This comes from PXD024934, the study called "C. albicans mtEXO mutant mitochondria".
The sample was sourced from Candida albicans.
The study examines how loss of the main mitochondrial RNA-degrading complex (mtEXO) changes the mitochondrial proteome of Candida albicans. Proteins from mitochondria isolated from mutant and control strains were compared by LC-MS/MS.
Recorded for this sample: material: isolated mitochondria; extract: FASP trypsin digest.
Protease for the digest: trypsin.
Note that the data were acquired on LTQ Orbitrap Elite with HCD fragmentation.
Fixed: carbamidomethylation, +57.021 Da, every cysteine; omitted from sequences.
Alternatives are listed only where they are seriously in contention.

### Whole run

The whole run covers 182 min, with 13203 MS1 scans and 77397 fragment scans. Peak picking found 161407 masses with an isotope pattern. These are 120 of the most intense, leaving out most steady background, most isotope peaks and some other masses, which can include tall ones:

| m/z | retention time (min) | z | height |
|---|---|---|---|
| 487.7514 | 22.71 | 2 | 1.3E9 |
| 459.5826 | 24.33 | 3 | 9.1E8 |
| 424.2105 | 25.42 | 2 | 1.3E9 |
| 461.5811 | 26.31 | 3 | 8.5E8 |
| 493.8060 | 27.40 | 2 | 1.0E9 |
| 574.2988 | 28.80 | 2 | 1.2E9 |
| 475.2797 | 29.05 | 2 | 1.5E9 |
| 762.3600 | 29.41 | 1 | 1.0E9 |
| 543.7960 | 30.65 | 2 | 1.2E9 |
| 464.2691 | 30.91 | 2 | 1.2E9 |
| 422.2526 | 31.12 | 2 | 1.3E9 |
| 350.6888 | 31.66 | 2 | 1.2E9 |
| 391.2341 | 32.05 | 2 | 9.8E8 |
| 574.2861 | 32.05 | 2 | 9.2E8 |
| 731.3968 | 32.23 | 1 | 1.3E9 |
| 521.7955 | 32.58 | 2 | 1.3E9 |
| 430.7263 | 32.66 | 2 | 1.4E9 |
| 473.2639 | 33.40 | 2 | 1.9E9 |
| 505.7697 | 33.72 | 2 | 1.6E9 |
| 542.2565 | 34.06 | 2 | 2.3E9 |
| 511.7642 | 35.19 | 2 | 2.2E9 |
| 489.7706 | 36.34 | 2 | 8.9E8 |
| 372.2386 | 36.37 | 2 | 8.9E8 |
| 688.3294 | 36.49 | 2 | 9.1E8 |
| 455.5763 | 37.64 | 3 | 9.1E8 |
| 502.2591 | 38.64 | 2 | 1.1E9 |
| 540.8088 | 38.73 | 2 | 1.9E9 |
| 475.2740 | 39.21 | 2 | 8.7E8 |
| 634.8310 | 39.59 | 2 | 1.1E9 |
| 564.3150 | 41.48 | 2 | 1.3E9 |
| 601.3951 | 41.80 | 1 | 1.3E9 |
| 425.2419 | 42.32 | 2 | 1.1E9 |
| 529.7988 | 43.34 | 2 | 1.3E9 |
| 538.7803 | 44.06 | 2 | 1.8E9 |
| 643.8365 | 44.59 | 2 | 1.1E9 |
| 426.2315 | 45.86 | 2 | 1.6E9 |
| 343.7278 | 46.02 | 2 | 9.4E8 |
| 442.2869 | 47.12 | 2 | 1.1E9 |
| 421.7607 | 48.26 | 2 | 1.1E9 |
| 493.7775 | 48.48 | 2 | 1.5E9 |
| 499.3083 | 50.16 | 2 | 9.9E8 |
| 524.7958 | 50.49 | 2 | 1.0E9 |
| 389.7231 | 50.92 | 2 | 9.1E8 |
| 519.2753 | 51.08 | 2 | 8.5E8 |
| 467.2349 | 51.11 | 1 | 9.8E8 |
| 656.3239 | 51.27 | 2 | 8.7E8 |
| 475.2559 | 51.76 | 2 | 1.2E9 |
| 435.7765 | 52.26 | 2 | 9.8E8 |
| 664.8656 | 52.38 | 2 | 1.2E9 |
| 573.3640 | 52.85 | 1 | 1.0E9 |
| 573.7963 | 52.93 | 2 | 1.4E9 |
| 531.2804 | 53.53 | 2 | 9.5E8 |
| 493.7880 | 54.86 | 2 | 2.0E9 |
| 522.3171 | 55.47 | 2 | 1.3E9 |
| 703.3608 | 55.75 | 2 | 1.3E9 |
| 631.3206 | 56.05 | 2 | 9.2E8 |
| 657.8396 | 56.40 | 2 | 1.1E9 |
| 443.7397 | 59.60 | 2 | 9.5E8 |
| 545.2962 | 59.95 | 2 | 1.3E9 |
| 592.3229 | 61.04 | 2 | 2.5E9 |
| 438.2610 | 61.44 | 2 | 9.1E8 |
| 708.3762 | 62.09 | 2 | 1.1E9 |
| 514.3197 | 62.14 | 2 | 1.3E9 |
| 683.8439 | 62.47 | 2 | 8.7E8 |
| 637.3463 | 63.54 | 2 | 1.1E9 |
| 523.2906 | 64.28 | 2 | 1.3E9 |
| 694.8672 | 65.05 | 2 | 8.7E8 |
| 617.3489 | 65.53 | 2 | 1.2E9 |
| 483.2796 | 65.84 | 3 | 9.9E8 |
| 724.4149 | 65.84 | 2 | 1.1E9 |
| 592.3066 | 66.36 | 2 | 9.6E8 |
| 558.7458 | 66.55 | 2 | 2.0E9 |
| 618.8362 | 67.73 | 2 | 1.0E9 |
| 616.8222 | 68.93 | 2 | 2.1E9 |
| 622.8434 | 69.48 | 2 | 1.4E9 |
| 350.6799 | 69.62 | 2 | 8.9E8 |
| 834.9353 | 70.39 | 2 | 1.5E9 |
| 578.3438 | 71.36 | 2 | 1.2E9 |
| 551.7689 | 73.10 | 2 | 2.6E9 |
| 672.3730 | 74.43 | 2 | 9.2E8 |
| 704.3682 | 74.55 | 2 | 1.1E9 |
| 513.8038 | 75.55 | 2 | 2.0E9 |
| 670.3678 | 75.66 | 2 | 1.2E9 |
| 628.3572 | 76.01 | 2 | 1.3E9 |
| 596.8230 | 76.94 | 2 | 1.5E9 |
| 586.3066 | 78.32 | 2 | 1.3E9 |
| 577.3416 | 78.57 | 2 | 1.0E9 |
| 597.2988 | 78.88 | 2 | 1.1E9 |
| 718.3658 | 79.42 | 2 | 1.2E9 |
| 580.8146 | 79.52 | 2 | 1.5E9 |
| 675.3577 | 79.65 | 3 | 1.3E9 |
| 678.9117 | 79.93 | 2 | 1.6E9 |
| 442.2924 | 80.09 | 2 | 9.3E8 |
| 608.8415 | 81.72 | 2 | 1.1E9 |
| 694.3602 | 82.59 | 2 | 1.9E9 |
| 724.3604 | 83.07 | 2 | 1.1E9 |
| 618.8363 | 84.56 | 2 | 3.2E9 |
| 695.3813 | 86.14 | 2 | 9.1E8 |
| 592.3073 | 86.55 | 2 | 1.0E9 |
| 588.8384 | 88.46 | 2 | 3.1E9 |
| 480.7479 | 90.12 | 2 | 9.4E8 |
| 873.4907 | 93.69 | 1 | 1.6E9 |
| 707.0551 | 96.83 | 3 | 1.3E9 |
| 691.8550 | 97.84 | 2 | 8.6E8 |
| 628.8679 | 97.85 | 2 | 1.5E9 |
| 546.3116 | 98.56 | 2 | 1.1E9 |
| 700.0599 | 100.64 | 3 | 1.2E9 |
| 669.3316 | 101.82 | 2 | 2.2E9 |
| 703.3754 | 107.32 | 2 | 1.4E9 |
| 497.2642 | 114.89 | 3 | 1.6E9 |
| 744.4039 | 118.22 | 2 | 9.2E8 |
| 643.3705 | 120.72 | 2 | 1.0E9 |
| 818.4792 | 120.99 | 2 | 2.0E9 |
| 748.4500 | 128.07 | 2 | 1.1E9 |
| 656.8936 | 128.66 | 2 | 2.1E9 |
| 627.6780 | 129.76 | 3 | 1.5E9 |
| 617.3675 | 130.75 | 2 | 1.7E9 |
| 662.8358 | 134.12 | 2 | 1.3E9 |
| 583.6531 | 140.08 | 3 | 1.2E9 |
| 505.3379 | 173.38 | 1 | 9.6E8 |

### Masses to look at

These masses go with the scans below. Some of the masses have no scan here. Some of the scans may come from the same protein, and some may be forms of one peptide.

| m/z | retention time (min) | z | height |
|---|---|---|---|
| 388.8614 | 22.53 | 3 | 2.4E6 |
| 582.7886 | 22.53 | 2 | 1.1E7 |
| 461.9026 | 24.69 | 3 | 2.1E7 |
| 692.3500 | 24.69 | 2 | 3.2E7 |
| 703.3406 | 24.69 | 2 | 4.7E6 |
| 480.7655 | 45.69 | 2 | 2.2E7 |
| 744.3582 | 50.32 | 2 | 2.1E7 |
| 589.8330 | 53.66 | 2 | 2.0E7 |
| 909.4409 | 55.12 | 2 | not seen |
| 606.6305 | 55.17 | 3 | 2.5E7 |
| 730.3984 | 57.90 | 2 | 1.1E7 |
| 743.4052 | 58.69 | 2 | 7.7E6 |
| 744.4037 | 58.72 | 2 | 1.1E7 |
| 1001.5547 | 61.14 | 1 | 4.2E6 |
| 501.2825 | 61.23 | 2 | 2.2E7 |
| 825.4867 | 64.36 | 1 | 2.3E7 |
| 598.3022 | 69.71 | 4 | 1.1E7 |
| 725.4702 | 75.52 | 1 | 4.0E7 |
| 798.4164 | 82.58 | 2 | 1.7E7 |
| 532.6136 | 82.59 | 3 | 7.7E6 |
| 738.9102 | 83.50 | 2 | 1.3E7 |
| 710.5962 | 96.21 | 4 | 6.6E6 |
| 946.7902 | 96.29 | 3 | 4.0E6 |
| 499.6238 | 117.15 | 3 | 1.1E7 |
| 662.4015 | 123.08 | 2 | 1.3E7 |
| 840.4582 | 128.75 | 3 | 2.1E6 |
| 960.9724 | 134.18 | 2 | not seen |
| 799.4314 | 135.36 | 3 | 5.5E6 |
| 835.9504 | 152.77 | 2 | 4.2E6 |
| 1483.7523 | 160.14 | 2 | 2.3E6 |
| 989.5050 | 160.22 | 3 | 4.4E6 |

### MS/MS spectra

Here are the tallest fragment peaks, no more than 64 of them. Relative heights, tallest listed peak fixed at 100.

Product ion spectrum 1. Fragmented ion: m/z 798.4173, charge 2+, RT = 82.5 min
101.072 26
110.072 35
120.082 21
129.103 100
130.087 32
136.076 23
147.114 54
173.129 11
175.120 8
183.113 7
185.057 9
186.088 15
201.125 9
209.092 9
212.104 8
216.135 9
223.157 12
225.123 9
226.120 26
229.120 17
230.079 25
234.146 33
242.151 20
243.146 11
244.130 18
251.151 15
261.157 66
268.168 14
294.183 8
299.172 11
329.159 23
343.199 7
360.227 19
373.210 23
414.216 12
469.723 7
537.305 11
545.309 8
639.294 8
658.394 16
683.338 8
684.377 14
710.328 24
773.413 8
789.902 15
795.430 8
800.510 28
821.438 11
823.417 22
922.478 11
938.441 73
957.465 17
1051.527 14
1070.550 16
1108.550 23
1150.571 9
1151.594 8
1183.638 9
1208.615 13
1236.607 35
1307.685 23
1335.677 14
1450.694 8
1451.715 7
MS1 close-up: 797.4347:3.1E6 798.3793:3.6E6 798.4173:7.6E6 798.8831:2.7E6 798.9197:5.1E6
Peak labels: {"147.114": "y1", "261.157": "y2", "360.227": "y3", "545.309": "y5", "658.394": "y6", "773.413": "y7", "329.159": "b3", "639.294": "b5", "710.328": "b6", "823.417": "b7", "938.441": "b8", "469.723": "b8²⁺", "1051.527": "b9", "1108.550": "b10", "1236.607": "b11", "1335.677": "b12", "129.103": "y1-H2O", "130.087": "y1-NH3", "243.146": "y2-H2O", "244.130": "y2-NH3", "343.199": "y3-NH3", "683.338": "y12-NH3²⁺", "1208.615": "a11", "1307.685": "a12", "789.902": "precursor-NH3²⁺", "186.088": "internal GQ", "201.125": "internal ID-CO", "229.120": "internal ID", "299.172": "internal LGQ", "101.072": "imm. Q", "120.082": "imm. F", "136.076": "imm. Y"}
Candidate sequences:
  RGDFYAIDLGQVNK (99%)
Source protein: Presequence protease, mitochondrial (CYM1, Q5A301)
Likely co-fragmented peptide: DNSQDLTHFGFVSK [z=2] - b2 230.079, y2 234.146, y5 537.305, y6 684.377, y7 821.438, y8 922.478

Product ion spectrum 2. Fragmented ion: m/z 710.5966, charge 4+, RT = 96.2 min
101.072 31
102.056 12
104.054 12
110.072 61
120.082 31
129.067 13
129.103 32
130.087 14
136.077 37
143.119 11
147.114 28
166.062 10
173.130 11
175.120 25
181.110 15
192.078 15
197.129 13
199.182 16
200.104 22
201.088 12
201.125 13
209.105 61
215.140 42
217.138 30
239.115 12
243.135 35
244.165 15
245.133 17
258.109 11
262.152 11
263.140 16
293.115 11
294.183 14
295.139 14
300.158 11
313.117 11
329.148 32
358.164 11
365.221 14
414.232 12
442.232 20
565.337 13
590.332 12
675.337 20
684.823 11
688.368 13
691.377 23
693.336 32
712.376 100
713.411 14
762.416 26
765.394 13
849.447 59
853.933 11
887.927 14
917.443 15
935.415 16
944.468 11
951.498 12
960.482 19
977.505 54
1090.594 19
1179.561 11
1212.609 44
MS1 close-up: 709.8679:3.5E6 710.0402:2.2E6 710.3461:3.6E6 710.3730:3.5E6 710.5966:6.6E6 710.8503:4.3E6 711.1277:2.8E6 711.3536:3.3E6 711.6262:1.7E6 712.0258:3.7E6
Peak labels: {"147.114": "y1", "294.183": "y2", "365.221": "y3", "565.337": "y5", "239.115": "b2", "129.103": "y1-H2O", "130.087": "y1-NH3", "684.823": "b13-H2O²⁺", "102.056": "imm. E", "110.072": "imm. H", "120.082": "imm. F"}
Candidate sequences:
  HTESGATHLHLDSPNDSNNVFSIAFK via the M+1 peak (55%)
  something unlisted (45%)
Source protein: Presequence protease, mitochondrial (CYM1, Q5A301), if the peptide is right

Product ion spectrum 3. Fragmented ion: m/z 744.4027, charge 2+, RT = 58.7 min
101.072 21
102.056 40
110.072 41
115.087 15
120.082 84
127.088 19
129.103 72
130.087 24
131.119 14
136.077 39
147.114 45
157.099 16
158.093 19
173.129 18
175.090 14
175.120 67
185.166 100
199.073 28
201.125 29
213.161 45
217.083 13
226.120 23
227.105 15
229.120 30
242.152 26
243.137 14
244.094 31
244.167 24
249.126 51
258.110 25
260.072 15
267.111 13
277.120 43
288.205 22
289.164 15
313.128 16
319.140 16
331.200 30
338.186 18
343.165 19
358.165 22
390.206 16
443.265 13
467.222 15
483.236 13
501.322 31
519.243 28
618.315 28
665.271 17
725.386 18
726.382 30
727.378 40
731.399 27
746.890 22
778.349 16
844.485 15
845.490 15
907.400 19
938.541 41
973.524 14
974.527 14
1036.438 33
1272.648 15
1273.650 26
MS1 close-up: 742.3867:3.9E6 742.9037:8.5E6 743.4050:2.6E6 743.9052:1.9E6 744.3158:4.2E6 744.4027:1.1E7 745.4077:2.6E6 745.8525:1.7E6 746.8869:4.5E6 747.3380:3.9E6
Peak labels: {"147.114": "y1", "390.206": "y3", "519.243": "y4", "618.315": "y5", "731.399": "y6", "844.485": "y7", "973.524": "y8", "1273.650": "y11", "213.161": "b2", "129.103": "y1-H2O", "130.087": "y1-NH3", "185.166": "a2", "343.165": "internal VEN", "101.072": "imm. Q", "102.056": "imm. E", "845.490": "y7 M+1", "974.527": "y8 M+1"}
Candidate sequences:
  LVGN(+0.98)QEIIVENEK via the M+2 peak (70%)
  LVGNQ(+0.98)EIIVENEK via the M+2 peak (10%)
  something unlisted (20%)
Source protein: Presequence protease, mitochondrial (CYM1, Q5A301)

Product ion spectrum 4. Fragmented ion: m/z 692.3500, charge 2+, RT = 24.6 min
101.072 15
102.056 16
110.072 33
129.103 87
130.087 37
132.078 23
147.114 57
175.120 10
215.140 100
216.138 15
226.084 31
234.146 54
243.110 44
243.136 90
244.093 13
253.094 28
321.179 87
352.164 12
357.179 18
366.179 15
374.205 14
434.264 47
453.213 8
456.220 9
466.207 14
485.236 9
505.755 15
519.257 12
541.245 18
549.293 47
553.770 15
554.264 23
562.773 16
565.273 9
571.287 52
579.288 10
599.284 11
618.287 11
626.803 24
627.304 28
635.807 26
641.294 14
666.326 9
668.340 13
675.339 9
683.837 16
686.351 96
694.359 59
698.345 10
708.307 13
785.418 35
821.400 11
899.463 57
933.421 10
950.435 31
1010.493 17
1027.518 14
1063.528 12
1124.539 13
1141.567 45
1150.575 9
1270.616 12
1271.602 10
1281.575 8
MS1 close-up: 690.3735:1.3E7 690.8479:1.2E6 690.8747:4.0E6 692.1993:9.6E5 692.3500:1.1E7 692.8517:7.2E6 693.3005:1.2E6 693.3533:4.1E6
Peak labels: {"147.114": "y1", "234.146": "y2", "321.179": "y3", "434.264": "y4", "549.293": "y5", "686.351": "y6", "785.418": "y7", "899.463": "y8", "1027.518": "y9", "1141.567": "y10", "571.287": "y10²⁺", "1270.616": "y11", "635.807": "y11²⁺", "243.136": "b2", "357.179": "b3", "485.236": "b4", "599.284": "b5", "698.345": "b6", "950.435": "b8", "1063.528": "b9", "129.103": "y1-H2O", "130.087": "y1-NH3", "216.138": "y2-H2O", "668.340": "y6-H2O", "1010.493": "y9-NH3", "505.755": "y9-NH3²⁺", "1124.539": "y10-NH3", "562.773": "y10-NH3²⁺", "626.803": "y11-H2O²⁺", "933.421": "b8-NH3", "215.140": "a2", "683.837": "precursor-NH3²⁺", "226.084": "internal EN-H2O", "243.110": "internal NQ", "244.093": "internal EN", "253.094": "internal HD", "352.164": "internal VHD", "366.179": "internal HDI", "453.213": "internal HDIS", "456.220": "internal NQNV", "466.207": "internal NVHD", "101.072": "imm. Q", "102.056": "imm. E", "110.072": "imm. H", "627.304": "y11-H2O²⁺ M+1"}
Candidate sequences:
  IENQNVHDISSK (99%)
Source protein: Presequence protease, mitochondrial (CYM1, Q5A301)

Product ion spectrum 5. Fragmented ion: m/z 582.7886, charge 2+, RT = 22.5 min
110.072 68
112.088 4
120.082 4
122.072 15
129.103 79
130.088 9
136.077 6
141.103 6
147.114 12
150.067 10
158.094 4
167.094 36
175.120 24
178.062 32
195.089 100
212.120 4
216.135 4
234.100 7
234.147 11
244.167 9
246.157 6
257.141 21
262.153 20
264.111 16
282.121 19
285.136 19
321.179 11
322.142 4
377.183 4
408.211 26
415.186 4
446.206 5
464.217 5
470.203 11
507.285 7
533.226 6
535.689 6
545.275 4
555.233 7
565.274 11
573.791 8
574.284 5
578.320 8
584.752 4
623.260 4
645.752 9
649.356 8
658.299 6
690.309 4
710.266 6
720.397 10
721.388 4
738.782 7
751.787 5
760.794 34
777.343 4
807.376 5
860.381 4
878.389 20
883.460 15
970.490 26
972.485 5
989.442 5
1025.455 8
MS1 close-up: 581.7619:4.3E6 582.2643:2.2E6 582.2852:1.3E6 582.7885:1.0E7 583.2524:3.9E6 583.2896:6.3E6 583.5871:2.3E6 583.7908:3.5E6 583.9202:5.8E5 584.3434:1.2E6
Peak labels: {"147.114": "y1", "234.147": "y2", "321.179": "y3", "408.211": "y4", "507.285": "y5", "578.320": "y6", "649.356": "y7", "720.397": "y8", "883.460": "y9", "970.490": "y10", "195.089": "b2", "282.121": "b3", "658.299": "b7", "129.103": "y1-H2O", "130.088": "y1-NH3", "216.135": "y2-H2O", "545.275": "y11-H2O²⁺", "264.111": "b3-H2O", "167.094": "a2", "322.142": "internal SYA", "377.183": "internal YAAA", "110.072": "imm. H", "136.077": "imm. Y"}
Candidate sequences:
  GHSYAAAVSSSK (99%)
Source protein: Presequence protease, mitochondrial (CYM1, Q5A301)

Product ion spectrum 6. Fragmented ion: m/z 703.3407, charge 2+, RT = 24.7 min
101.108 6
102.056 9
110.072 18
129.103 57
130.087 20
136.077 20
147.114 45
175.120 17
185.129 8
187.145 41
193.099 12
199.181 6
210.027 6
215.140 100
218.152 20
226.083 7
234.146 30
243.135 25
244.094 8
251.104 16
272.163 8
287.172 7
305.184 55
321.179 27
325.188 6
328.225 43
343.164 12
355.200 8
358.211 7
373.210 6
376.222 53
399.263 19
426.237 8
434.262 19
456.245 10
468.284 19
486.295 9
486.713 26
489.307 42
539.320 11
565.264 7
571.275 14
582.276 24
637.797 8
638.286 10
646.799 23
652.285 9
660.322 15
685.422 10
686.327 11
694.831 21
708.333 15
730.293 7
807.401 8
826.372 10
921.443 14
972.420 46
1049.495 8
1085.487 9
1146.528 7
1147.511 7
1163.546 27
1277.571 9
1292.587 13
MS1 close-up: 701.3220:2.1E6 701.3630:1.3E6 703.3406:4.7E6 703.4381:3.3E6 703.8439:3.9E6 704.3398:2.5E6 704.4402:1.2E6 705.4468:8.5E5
Against scan 4, this peptide measures about 21.98 Da heavier. The peaks in common include that scan's b2, y1, y2, y3 and y4. Moved by the same mass: scan 4's b8 to 972.420, y5 to 571.275, y6 to 708.333, y7 to 807.401, y8 to 921.443.
Peak labels: {"147.114": "y1", "234.146": "y2", "321.179": "y3", "434.262": "y4", "571.275": "y5", "708.333": "y6", "807.401": "y7", "921.443": "y8", "1049.495": "y9", "1163.546": "y10", "582.276": "y10²⁺", "1292.587": "y11", "646.799": "y11²⁺", "243.135": "b2", "972.420": "b8", "486.713": "b8²⁺", "129.103": "y1-H2O", "130.087": "y1-NH3", "1146.528": "y10-NH3", "637.797": "y11-H2O²⁺", "638.286": "y11-NH3²⁺", "215.140": "a2", "694.831": "precursor-NH3²⁺", "226.083": "internal EN-H2O", "244.094": "internal EN", "251.104": "internal D(+21.98)I", "101.108": "imm. K", "102.056": "imm. E", "110.072": "imm. H"}
Candidate sequences:
  IENQNVHDISSK with a sodium ion in place of a proton (+21.982 Da); the site is not settled (90%)
Source protein: Presequence protease, mitochondrial (CYM1, Q5A301)

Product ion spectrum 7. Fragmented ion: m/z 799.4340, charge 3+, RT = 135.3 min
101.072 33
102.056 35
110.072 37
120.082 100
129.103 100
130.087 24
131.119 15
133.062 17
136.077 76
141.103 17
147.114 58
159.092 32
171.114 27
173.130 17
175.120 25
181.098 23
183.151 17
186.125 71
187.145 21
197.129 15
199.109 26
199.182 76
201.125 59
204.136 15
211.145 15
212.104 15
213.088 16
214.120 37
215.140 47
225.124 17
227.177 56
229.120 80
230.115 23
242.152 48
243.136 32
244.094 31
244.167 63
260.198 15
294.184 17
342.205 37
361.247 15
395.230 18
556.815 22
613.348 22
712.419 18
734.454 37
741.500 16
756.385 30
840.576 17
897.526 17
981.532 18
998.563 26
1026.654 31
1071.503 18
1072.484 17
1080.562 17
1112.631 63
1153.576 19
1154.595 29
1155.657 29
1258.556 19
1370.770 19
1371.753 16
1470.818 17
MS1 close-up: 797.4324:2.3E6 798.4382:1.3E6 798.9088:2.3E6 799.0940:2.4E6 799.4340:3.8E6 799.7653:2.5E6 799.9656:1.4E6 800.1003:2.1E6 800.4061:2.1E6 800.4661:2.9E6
Peak labels: {"147.114": "y1", "244.167": "y2", "1112.631": "y10", "556.815": "y10²⁺", "242.152": "b2", "1071.503": "b9", "129.103": "y1-H2O", "130.087": "y1-NH3", "225.124": "b2-NH3", "101.072": "imm. Q", "102.056": "imm. E"}
Candidate sequences:
  LQLEDQNTEVLPTLTIDDIPK via the M+1 peak (90%)
Source protein: Presequence protease, mitochondrial (CYM1, Q5A301)

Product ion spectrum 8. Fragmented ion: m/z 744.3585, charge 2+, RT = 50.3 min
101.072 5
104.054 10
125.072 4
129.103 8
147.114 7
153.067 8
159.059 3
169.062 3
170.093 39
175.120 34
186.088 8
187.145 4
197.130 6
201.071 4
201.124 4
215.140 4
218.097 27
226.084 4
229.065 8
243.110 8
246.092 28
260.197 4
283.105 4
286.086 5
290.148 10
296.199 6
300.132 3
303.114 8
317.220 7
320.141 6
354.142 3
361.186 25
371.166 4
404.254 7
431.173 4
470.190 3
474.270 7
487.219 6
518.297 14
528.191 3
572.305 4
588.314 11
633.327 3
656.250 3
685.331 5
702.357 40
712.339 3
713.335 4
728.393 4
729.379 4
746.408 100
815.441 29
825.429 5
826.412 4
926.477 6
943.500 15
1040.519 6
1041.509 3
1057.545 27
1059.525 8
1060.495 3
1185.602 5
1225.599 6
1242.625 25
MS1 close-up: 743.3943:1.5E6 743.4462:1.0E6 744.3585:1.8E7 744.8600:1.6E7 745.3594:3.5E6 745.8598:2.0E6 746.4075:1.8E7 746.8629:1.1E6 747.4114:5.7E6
Peak labels: {"175.120": "y1", "290.148": "y2", "361.186": "y3", "474.270": "y4", "588.314": "y5", "702.357": "y6", "815.441": "y7", "943.500": "y8", "1057.545": "y9", "1185.602": "y10", "1242.625": "y11", "246.092": "b2", "303.114": "b3", "431.173": "b4", "685.331": "y6-NH3", "926.477": "y8-NH3", "1040.519": "y9-NH3", "1225.599": "y11-NH3", "229.065": "b2-NH3", "286.086": "b3-NH3", "528.191": "b5-NH3", "656.250": "b6-NH3", "218.097": "a2", "186.088": "internal GQ", "243.110": "internal QN", "300.132": "internal GQN", "101.072": "imm. Q", "104.054": "imm. M"}
Candidate sequences:
  NMGQNQINNIADR (99%)
Source protein: Presequence protease, mitochondrial (CYM1, Q5A301)

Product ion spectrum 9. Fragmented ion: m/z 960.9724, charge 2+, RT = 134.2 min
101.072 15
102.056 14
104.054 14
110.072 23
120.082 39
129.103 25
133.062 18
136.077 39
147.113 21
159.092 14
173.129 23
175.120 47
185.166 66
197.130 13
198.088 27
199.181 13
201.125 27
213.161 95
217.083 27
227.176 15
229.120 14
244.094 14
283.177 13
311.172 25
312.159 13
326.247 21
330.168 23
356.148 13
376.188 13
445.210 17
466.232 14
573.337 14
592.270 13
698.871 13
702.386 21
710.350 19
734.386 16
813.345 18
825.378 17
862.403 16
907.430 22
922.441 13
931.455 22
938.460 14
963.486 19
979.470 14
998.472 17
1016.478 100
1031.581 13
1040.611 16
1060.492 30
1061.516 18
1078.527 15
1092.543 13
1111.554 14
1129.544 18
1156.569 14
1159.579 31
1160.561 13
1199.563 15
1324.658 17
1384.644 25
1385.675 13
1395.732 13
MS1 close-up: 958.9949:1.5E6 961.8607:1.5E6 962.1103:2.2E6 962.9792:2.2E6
Peak labels: {"147.113": "y1", "862.403": "y8", "1016.478": "y10", "217.083": "b2", "330.168": "b3", "592.270": "b5", "129.103": "y1-H2O", "998.472": "y10-H2O", "1111.554": "y11-H2O", "312.159": "b3-H2O", "376.188": "internal IFD", "466.232": "internal PGPVD", "102.056": "imm. E", "104.054": "imm. M", "120.082": "imm. F"}
Candidate sequences:
  SEIFDVTIPGPVDTMN(+0.98)GK (65%)
  something unlisted (35%)
Source protein: Presequence protease, mitochondrial (CYM1, Q5A301), if the peptide is right

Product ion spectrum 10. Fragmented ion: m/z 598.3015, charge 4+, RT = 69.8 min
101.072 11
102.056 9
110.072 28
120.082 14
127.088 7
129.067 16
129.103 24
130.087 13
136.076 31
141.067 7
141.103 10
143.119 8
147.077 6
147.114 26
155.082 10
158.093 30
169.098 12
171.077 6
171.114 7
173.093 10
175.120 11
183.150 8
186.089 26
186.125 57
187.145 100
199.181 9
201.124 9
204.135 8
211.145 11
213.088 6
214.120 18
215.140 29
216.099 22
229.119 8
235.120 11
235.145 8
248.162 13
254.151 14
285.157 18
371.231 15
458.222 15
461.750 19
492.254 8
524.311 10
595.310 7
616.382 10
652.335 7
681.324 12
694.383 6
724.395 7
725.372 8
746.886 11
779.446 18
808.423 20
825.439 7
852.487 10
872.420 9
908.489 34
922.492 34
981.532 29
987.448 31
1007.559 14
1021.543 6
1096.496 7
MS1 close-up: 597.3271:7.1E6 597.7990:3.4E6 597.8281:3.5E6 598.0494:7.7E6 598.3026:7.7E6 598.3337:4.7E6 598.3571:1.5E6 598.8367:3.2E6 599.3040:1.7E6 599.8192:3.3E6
Peak labels: {"147.114": "y1", "746.886": "y13²⁺", "216.099": "b2", "129.103": "y1-H2O", "130.087": "y1-NH3", "285.157": "a3", "102.056": "imm. E", "110.072": "imm. H"}
Candidate sequences:
  TNPPDNTGVPHILEHTTLCGSK via the M+2 peak (50%)
  something unlisted (50%)
Source protein: Presequence protease, mitochondrial (CYM1, Q5A301), if the peptide is right

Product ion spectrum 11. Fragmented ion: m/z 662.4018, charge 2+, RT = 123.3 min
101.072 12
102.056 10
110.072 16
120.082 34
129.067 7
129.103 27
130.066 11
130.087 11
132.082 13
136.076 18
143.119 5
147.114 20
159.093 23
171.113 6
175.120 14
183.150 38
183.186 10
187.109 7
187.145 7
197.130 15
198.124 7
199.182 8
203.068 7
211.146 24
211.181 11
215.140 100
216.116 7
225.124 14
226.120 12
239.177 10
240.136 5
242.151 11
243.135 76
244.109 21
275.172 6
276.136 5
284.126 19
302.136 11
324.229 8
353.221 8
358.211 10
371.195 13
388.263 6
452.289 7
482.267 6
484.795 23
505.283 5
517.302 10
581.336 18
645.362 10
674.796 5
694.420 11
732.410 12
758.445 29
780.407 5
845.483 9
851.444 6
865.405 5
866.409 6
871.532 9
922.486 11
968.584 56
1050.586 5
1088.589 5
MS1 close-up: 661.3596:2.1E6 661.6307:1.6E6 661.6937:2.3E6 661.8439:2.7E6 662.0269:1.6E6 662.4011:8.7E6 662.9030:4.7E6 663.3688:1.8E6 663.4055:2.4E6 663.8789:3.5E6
Peak labels: {"147.114": "y1", "275.172": "y2", "517.302": "y4", "645.362": "y5", "758.445": "y6", "871.532": "y7", "968.584": "y8", "484.795": "y8²⁺", "243.135": "b2", "129.103": "y1-H2O", "130.087": "y1-NH3", "225.124": "b2-H2O", "102.056": "a1", "215.140": "a2", "324.229": "internal IIP", "371.195": "internal LQE", "452.289": "internal PILQ", "581.336": "internal PILQE", "694.420": "internal PILQEI", "101.072": "imm. Q"}
Candidate sequences:
  EIIPILQEIQK (99%)
Source protein: Presequence protease, mitochondrial (CYM1, Q5A301)

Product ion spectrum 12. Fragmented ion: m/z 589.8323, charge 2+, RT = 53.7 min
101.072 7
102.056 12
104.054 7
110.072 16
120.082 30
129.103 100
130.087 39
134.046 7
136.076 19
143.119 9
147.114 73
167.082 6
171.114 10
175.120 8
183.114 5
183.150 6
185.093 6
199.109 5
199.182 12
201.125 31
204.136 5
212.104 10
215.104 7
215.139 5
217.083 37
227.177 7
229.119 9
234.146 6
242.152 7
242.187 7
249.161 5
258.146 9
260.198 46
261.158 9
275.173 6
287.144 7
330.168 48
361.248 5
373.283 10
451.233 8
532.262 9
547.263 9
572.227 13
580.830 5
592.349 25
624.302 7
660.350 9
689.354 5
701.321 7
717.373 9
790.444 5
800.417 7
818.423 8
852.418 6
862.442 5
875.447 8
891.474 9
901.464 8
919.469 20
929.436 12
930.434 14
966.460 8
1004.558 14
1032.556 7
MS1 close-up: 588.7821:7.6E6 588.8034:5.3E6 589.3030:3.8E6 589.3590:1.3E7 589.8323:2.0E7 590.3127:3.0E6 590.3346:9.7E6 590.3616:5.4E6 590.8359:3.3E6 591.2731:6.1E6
Peak labels: {"147.114": "y1", "260.198": "y2", "361.248": "y3", "547.263": "b4", "660.350": "b5", "717.373": "b6", "818.423": "b7", "919.469": "b8", "1032.556": "b9", "129.103": "y1-H2O", "130.087": "y1-NH3", "242.187": "y2-H2O", "800.417": "b7-H2O", "901.464": "b8-H2O", "451.233": "b8-H2O²⁺", "891.474": "a8", "1004.558": "a9", "580.830": "precursor-H2O²⁺", "102.056": "imm. E", "120.082": "imm. F"}
Candidate sequences:
  RENFLGTTLK (99%)
Source protein: Presequence protease, mitochondrial (CYM1, Q5A301)

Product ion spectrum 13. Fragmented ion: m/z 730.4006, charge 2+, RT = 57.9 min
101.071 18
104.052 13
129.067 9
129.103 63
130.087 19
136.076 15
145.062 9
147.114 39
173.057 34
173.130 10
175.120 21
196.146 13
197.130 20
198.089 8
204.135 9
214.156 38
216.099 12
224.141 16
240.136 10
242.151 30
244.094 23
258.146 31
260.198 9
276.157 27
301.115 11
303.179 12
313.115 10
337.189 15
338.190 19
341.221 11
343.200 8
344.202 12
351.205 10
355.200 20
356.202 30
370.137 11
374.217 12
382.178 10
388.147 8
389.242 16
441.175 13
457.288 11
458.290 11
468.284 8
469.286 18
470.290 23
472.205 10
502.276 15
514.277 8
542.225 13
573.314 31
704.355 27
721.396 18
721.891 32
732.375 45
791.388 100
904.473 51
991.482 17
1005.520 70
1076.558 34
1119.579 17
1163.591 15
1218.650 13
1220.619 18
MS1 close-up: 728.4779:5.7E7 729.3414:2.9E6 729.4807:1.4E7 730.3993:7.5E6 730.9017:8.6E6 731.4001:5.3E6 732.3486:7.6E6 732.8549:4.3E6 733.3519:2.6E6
Peak labels: {"147.114": "y1", "276.157": "y2", "389.242": "y3", "991.482": "y8", "1119.579": "y9", "1218.650": "y10", "242.151": "b2", "341.221": "b3", "129.103": "y1-H2O", "130.087": "y1-NH3", "258.146": "y2-H2O", "502.276": "y4-H2O", "224.141": "b2-H2O", "101.071": "a1", "214.156": "a2", "721.396": "precursor-H2O²⁺", "721.891": "precursor-NH3²⁺", "343.200": "internal VKD", "472.205": "internal DENL", "104.052": "imm. M"}
Candidate sequences:
  QLVKDENLMIEK (99%)
Source protein: Presequence protease, mitochondrial (CYM1, Q5A301)

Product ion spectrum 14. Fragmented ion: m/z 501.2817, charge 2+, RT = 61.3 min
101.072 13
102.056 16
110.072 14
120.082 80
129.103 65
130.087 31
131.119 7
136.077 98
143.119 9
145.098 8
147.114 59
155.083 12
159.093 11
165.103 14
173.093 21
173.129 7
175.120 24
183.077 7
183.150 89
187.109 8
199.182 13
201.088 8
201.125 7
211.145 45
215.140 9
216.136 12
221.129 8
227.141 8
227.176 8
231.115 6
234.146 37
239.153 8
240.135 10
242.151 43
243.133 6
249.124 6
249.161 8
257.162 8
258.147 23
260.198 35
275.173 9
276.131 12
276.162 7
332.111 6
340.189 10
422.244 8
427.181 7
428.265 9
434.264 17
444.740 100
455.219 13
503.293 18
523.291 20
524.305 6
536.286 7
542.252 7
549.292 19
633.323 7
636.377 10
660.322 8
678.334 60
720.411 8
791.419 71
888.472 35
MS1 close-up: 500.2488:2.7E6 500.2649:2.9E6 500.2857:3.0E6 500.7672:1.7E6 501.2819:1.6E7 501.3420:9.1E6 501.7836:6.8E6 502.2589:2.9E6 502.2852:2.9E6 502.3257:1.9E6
Peak labels: {"147.114": "y1", "234.146": "y2", "434.264": "y4", "549.292": "y5", "678.334": "y6", "791.419": "y7", "888.472": "y8", "444.740": "y8²⁺", "211.145": "b2", "129.103": "y1-H2O", "130.087": "y1-NH3", "216.136": "y2-H2O", "660.322": "y6-H2O", "183.150": "a2", "173.129": "internal SL-CO", "201.125": "internal SL", "332.111": "internal EDS", "340.189": "internal PLE", "455.219": "internal PLED", "542.252": "internal PLEDS", "102.056": "imm. E"}
Candidate sequences:
  LPLEDSLSK (99%)
Source protein: Presequence protease, mitochondrial (CYM1, Q5A301)

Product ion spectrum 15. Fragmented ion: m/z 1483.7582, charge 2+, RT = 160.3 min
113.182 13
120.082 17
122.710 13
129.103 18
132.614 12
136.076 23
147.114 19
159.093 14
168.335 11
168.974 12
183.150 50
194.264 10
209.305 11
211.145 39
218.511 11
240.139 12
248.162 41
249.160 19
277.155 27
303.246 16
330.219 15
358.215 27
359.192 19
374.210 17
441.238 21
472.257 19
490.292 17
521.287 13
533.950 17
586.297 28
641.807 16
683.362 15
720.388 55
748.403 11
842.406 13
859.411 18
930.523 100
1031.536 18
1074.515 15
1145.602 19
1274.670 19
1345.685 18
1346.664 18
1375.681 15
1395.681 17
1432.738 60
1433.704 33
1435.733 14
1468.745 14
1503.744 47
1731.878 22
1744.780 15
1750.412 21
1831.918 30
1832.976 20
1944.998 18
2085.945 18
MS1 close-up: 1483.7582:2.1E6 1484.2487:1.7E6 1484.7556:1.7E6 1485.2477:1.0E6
Peak labels: {"147.114": "y1", "248.162": "y2", "490.292": "y4", "720.388": "y6", "930.523": "y8", "1145.602": "y10", "1274.670": "y11", "1375.681": "y12", "1432.738": "y13", "1503.744": "y14", "1831.918": "y17", "1944.998": "y18", "1345.685": "y24²⁺", "277.155": "b2", "374.210": "b3", "748.403": "b6", "129.103": "y1-H2O", "359.192": "y3-H2O", "249.160": "a2", "183.150": "internal LP-CO", "211.145": "internal LP", "358.215": "internal PLF", "441.238": "internal PITE", "472.257": "internal PLFN", "683.362": "internal PITELE", "120.082": "imm. F", "136.076": "imm. Y"}
Candidate sequences:
  YLPLFNNCLTNLAGTENTPITELETK (99%)
Source protein: Presequence protease, mitochondrial (CYM1, Q5A301)

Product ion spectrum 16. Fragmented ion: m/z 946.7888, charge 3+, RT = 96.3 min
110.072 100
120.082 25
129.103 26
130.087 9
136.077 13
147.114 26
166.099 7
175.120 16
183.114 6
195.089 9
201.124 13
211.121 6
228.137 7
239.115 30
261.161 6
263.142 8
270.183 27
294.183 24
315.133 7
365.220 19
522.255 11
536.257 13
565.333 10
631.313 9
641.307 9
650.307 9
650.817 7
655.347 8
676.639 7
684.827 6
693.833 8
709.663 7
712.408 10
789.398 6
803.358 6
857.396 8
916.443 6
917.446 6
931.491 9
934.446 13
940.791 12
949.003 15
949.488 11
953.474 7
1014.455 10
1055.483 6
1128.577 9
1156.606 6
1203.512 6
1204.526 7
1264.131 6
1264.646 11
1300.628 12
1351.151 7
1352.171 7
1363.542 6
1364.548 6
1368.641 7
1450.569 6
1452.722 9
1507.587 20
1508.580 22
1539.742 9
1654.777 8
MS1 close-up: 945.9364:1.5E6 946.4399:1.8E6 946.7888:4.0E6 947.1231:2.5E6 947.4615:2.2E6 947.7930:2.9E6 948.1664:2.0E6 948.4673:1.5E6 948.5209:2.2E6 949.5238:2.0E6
Peak labels: {"147.114": "y1", "294.183": "y2", "365.220": "y3", "183.114": "y3²⁺", "565.333": "y5", "712.408": "y6", "1452.722": "y13", "1539.742": "y14", "1654.777": "y15", "1128.577": "y20²⁺", "1300.628": "y24²⁺", "1351.151": "y25²⁺", "239.115": "b2", "934.446": "b9", "536.257": "b10²⁺", "650.307": "b12²⁺", "693.833": "b13²⁺", "1014.455": "b19²⁺", "129.103": "y1-H2O", "130.087": "y1-NH3", "803.358": "b8-H2O", "916.443": "b9-H2O", "641.307": "b12-H2O²⁺", "1368.641": "b13-H2O", "684.827": "b13-H2O²⁺", "1055.483": "b20-NH3²⁺", "211.121": "a2", "940.791": "precursor-H2O³⁺", "201.124": "internal SI", "110.072": "imm. H", "120.082": "imm. F", "917.446": "b9-H2O M+1"}
Candidate sequences:
  HTESGATHLHLDSPNDSNNVFSIAFK (99%)
Source protein: Presequence protease, mitochondrial (CYM1, Q5A301)

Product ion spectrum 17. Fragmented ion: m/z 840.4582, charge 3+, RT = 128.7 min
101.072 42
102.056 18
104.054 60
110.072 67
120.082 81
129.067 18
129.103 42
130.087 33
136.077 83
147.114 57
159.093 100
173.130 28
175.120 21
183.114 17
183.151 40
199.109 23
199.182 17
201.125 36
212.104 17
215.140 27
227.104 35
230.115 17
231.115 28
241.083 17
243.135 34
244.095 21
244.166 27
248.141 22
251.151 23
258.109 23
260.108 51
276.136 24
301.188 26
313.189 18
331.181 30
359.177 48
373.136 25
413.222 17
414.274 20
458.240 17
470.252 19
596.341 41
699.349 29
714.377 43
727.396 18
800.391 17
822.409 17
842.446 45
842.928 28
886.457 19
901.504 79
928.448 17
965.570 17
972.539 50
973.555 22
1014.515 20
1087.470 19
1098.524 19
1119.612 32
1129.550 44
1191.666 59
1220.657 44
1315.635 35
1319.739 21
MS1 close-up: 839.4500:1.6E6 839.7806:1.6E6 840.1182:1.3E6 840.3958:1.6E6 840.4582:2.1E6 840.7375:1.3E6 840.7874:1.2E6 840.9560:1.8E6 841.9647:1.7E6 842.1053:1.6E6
Peak labels: {"147.114": "y1", "965.570": "y9", "1191.666": "y11", "596.341": "y11²⁺", "251.151": "b2", "699.349": "b6", "800.391": "b7", "928.448": "b8", "1129.550": "b21²⁺", "129.103": "y1-H2O", "130.087": "y1-NH3", "215.140": "y4-NH3²⁺", "1098.524": "b10-H2O", "101.072": "imm. Q", "102.056": "imm. E", "110.072": "imm. H", "120.082": "imm. F", "136.077": "imm. Y"}
Candidate sequences:
  LHGYEVTQTSPIPEFSLTAVSLK via the M+2 peak (90%)
Source protein: Presequence protease, mitochondrial (CYM1, Q5A301)

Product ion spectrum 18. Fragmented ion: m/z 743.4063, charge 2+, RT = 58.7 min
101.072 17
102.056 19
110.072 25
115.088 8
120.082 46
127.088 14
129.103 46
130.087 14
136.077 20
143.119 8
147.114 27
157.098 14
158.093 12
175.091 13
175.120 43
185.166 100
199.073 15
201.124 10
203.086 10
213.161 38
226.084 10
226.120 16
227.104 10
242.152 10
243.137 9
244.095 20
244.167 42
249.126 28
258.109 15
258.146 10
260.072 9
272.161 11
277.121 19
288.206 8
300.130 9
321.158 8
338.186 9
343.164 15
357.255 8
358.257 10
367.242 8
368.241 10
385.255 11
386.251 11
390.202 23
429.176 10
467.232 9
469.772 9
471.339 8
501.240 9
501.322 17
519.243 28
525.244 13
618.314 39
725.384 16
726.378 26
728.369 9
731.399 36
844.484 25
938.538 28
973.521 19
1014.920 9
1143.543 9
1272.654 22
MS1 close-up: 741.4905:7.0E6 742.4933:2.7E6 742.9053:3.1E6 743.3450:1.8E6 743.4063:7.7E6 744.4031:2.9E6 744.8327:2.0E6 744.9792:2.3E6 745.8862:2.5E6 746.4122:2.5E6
Peak labels: {"147.114": "y1", "390.202": "y3", "519.243": "y4", "618.314": "y5", "731.399": "y6", "844.484": "y7", "973.521": "y8", "1272.654": "y11", "213.161": "b2", "129.103": "y1-H2O", "130.087": "y1-NH3", "258.146": "y2-H2O", "185.166": "a2", "300.130": "internal GNQ", "343.164": "internal VEN", "429.176": "internal GNQE", "101.072": "imm. Q", "102.056": "imm. E"}
Candidate sequences:
  LVGNQEIIVENEK via the M+1 peak (99%)
Source protein: Presequence protease, mitochondrial (CYM1, Q5A301)

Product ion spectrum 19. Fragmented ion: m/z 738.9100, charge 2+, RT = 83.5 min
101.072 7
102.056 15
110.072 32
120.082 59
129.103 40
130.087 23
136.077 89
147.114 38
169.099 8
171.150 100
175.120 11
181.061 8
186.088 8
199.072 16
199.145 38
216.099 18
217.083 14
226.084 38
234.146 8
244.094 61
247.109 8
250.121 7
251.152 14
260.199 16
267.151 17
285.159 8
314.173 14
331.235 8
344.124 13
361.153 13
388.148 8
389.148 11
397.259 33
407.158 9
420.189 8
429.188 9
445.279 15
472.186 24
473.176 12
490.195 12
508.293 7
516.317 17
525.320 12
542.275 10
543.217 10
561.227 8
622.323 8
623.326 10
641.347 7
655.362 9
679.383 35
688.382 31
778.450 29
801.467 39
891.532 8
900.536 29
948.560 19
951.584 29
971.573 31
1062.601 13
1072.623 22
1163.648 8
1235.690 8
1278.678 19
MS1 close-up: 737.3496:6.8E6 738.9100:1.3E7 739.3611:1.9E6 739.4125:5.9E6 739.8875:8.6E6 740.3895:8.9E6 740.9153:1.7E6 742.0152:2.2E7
Peak labels: {"147.114": "y1", "260.199": "y2", "331.235": "y3", "445.279": "y4", "516.317": "y5", "679.383": "y6", "778.450": "y7", "891.532": "y8", "948.560": "y9", "1062.601": "y10", "1163.648": "y11", "1278.678": "y12", "199.145": "b2", "314.173": "b3", "129.103": "y1-H2O", "130.087": "y1-NH3", "171.150": "a2", "285.159": "internal NGL", "388.148": "internal DTNG", "420.189": "internal YANA", "136.077": "imm. Y"}
Candidate sequences:
  VVDTNGLVYANALK (99%)
Source protein: Presequence protease, mitochondrial (CYM1, Q5A301)

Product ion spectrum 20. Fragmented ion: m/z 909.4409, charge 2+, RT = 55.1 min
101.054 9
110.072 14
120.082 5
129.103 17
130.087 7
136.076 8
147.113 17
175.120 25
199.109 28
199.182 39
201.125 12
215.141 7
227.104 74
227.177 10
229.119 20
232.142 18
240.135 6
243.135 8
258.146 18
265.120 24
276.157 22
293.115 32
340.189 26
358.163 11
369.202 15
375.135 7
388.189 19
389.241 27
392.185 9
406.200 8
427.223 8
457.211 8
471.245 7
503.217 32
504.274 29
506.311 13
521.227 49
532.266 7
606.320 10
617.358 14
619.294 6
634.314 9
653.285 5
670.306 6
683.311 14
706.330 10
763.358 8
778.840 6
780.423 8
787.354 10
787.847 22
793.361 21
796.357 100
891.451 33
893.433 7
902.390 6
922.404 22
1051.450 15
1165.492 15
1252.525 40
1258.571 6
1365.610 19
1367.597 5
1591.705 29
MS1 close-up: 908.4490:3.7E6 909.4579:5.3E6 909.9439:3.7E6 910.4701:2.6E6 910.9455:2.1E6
Peak labels: {"175.120": "y1", "232.142": "y2", "369.202": "y3", "532.266": "y4", "619.294": "y5", "706.330": "y6", "793.361": "y7", "922.404": "y8", "1051.450": "y9", "1165.492": "y10", "1252.525": "y11", "1365.610": "y12", "683.311": "y12²⁺", "1591.705": "y14", "796.357": "y14²⁺", "227.177": "b2", "787.354": "y14-H2O²⁺", "787.847": "y14-NH3²⁺", "199.182": "a2", "199.109": "internal PE-CO", "201.125": "internal LS", "215.141": "internal EL-CO", "227.104": "internal PE", "243.135": "internal EL", "340.189": "internal IPE", "427.223": "internal PELS", "670.306": "internal PELSNE", "110.072": "imm. H", "136.076": "imm. Y"}
Candidate sequences:
  IIPELSNEESSSYHGR (99%)
Source protein: Presequence protease, mitochondrial (CYM1, Q5A301)

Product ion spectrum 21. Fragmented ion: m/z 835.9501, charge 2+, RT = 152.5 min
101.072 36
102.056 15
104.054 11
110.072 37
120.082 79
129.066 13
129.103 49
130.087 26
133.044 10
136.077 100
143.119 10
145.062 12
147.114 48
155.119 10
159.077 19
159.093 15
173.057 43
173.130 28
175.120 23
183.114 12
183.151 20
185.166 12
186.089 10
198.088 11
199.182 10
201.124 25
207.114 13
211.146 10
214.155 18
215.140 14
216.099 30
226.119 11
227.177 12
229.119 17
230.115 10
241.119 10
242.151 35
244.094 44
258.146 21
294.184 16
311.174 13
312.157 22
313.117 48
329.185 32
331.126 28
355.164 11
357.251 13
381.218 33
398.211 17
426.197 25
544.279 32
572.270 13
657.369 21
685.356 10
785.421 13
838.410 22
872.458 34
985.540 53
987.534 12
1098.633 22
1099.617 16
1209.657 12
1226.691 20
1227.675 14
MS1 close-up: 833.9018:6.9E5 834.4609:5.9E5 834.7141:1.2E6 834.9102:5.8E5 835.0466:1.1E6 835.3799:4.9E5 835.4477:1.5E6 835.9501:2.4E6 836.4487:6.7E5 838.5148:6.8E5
Peak labels: {"147.114": "y1", "294.184": "y2", "381.218": "y3", "544.279": "y4", "657.369": "y5", "785.421": "y6", "872.458": "y7", "985.540": "y8", "1098.633": "y9", "1226.691": "y10", "173.057": "b2", "244.094": "b3", "331.126": "b4", "572.270": "b6", "685.356": "b7", "129.103": "y1-H2O", "130.087": "y1-NH3", "1209.657": "y10-NH3", "313.117": "b4-H2O", "426.197": "b5-H2O", "145.062": "a2", "216.099": "a3", "129.066": "internal GA", "159.077": "internal AS", "173.130": "internal SL-CO", "183.114": "internal SL-H2O", "199.182": "internal IL-CO", "201.124": "internal SL", "214.155": "internal LQ-CO", "227.177": "internal IL", "242.151": "internal LQ", "311.174": "internal SLQ-H2O", "329.185": "internal SLQ", "101.072": "imm. Q", "120.082": "imm. F", "136.077": "imm. Y"}
Candidate sequences:
  DGASLQILSQLYSFK via the M+1 peak (99%)
Source protein: Presequence protease, mitochondrial (CYM1, Q5A301)

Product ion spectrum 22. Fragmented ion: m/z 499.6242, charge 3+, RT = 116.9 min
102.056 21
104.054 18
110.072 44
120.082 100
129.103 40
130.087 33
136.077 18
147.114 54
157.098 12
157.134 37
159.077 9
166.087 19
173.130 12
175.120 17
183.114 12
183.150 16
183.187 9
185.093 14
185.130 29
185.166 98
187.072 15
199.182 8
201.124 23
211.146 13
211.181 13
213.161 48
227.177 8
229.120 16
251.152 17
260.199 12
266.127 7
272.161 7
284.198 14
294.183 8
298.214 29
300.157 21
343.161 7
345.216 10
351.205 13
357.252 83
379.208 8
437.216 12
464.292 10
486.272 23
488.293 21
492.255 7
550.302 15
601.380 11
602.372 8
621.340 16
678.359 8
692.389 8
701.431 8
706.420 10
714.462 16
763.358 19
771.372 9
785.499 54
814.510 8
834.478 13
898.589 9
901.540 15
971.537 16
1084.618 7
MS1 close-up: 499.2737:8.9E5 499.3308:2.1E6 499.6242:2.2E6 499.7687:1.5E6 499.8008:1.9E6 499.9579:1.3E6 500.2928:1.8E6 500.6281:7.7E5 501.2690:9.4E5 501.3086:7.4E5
Peak labels: {"147.114": "y1", "294.183": "y2", "351.205": "y3", "464.292": "y4", "706.420": "y6", "834.478": "y7", "971.537": "y8", "486.272": "y8²⁺", "1084.618": "y9", "692.389": "y12²⁺", "229.120": "b2", "300.157": "b3", "129.103": "y1-H2O", "130.087": "y1-NH3", "201.124": "a2", "272.161": "a3", "298.214": "internal AIL", "379.208": "internal LHQ", "102.056": "imm. E", "110.072": "imm. H", "120.082": "imm. F"}
Candidate sequences:
  IDAILHQIEIGFK (99%)
Source protein: Presequence protease, mitochondrial (CYM1, Q5A301)

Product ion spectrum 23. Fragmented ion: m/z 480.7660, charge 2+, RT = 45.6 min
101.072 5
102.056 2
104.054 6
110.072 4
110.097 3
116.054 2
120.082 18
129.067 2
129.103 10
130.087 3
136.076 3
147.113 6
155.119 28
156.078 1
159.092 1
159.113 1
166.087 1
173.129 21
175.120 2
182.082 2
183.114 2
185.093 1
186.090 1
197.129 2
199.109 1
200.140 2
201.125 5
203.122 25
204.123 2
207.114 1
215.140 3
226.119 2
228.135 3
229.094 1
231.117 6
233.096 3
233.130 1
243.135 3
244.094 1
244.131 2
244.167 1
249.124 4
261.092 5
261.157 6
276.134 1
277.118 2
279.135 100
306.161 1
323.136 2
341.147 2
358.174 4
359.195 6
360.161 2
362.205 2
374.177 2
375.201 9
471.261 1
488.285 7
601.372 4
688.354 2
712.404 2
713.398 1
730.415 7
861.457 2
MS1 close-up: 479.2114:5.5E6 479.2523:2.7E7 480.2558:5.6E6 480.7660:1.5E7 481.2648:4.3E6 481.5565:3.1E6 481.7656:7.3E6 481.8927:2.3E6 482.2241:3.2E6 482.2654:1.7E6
Peak labels: {"147.113": "y1", "261.157": "y2", "375.201": "y3", "488.285": "y4", "601.372": "y5", "730.415": "y6", "861.457": "y7", "231.117": "b2", "360.161": "b3", "129.103": "y1-H2O", "130.087": "y1-NH3", "244.131": "y2-NH3", "358.174": "y3-NH3", "471.261": "y4-NH3", "712.404": "y6-H2O", "203.122": "a2", "374.177": "internal MEI", "102.056": "imm. E", "104.054": "imm. M"}
Candidate sequences:
  VMEIINNK (99%)
Source protein: Presequence protease, mitochondrial (CYM1, Q5A301)

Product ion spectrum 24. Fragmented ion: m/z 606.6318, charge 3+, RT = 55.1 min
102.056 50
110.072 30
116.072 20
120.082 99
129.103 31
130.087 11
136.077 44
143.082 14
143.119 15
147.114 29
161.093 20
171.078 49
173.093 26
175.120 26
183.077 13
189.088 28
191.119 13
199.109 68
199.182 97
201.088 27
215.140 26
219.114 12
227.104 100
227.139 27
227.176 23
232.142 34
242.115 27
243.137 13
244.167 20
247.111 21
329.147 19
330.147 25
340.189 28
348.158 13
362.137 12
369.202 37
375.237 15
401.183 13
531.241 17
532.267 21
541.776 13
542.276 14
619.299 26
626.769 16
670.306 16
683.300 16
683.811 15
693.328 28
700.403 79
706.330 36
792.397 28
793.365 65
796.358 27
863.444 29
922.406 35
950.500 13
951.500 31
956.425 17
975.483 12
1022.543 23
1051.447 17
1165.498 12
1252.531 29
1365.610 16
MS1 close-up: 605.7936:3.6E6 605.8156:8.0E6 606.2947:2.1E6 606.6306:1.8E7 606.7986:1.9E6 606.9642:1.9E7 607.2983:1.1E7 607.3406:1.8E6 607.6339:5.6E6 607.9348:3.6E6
Same neutral mass as scan 20, at another charge and at about the same time. Recurring here: that scan's y6, y7, y8, y9, y10, y11, y12 and y14²⁺.
Peak labels: {"175.120": "y1", "232.142": "y2", "369.202": "y3", "532.267": "y4", "619.299": "y5", "706.330": "y6", "793.365": "y7", "922.406": "y8", "1051.447": "y9", "1165.498": "y10", "1252.531": "y11", "626.769": "y11²⁺", "1365.610": "y12", "796.358": "y14²⁺", "531.241": "y14³⁺", "227.176": "b2", "199.182": "a2", "340.189": "internal IPE", "670.306": "internal PELSNE", "102.056": "imm. E", "110.072": "imm. H", "136.077": "imm. Y"}
Candidate sequences:
  IIPELSNEESSSYHGR (99%)
Source protein: Presequence protease, mitochondrial (CYM1, Q5A301)

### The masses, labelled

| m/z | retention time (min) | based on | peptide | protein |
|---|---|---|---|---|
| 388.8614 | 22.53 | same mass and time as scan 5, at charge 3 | GHSYAAAVSSSK | CYM1 |
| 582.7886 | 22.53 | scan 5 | GHSYAAAVSSSK | CYM1 |
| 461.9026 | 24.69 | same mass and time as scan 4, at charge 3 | IENQNVHDISSK | CYM1 |
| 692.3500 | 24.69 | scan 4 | IENQNVHDISSK | CYM1 |
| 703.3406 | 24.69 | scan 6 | IENQNVHDISSK + a sodium ion in place of a proton (+21.982 Da) (site open) | CYM1 |
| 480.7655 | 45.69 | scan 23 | VMEIINNK | CYM1 |
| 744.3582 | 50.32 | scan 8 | NMGQNQINNIADR | CYM1 |
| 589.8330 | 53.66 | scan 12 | RENFLGTTLK | CYM1 |
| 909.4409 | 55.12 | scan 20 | IIPELSNEESSSYHGR | CYM1 |
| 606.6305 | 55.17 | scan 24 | IIPELSNEESSSYHGR | CYM1 |
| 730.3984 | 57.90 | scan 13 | QLVKDENLMIEK | CYM1 |
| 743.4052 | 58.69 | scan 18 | LVGNQEIIVENEK via the M+1 peak | CYM1 |
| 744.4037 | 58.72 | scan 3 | LVGN(+0.98)QEIIVENEK via the M+2 peak (uncertain) | CYM1 |
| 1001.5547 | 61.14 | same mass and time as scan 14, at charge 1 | LPLEDSLSK | CYM1 |
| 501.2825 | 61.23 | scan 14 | LPLEDSLSK | CYM1 |
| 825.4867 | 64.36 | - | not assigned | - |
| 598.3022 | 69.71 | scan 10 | TNPPDNTGVPHILEHTTLCGSK via the M+2 peak (only a guess) | CYM1, if the peptide is right |
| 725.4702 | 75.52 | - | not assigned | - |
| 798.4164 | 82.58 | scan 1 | RGDFYAIDLGQVNK | CYM1 |
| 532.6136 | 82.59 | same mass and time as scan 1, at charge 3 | RGDFYAIDLGQVNK | CYM1 |
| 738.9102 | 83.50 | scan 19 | VVDTNGLVYANALK | CYM1 |
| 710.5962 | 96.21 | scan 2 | HTESGATHLHLDSPNDSNNVFSIAFK via the M+1 peak (uncertain) | CYM1, if the peptide is right |
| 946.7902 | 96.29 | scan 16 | HTESGATHLHLDSPNDSNNVFSIAFK | CYM1 |
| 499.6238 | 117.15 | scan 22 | IDAILHQIEIGFK | CYM1 |
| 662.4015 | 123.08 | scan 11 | EIIPILQEIQK | CYM1 |
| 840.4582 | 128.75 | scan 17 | LHGYEVTQTSPIPEFSLTAVSLK via the M+2 peak | CYM1 |
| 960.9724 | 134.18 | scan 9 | SEIFDVTIPGPVDTMN(+0.98)GK (uncertain) | CYM1, if the peptide is right |
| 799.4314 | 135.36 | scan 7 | LQLEDQNTEVLPTLTIDDIPK via the M+1 peak | CYM1 |
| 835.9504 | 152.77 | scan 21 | DGASLQILSQLYSFK via the M+1 peak | CYM1 |
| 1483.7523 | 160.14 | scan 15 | YLPLFNNCLTNLAGTENTPITELETK | CYM1 |
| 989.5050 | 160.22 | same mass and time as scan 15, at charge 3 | YLPLFNNCLTNLAGTENTPITELETK | CYM1 |

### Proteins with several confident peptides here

- Scans 1, 3, 4, 5, 6, 7, 8, 11, 12, 13, 14, 15, 16, 17, 18, 19, 20, 21, 22, 23 and 24: 18 peptides of Presequence protease, mitochondrial (CYM1, Q5A301). These scans cover residues 38-86, 177-188, 261-269, 404-440, 518-529, 552-586, 593-606, 618-643, 714-738, 776-786, 797-809, 873-887 and 985-994 of its 1034 residues. Scans 2, 9 and 10 may belong here too.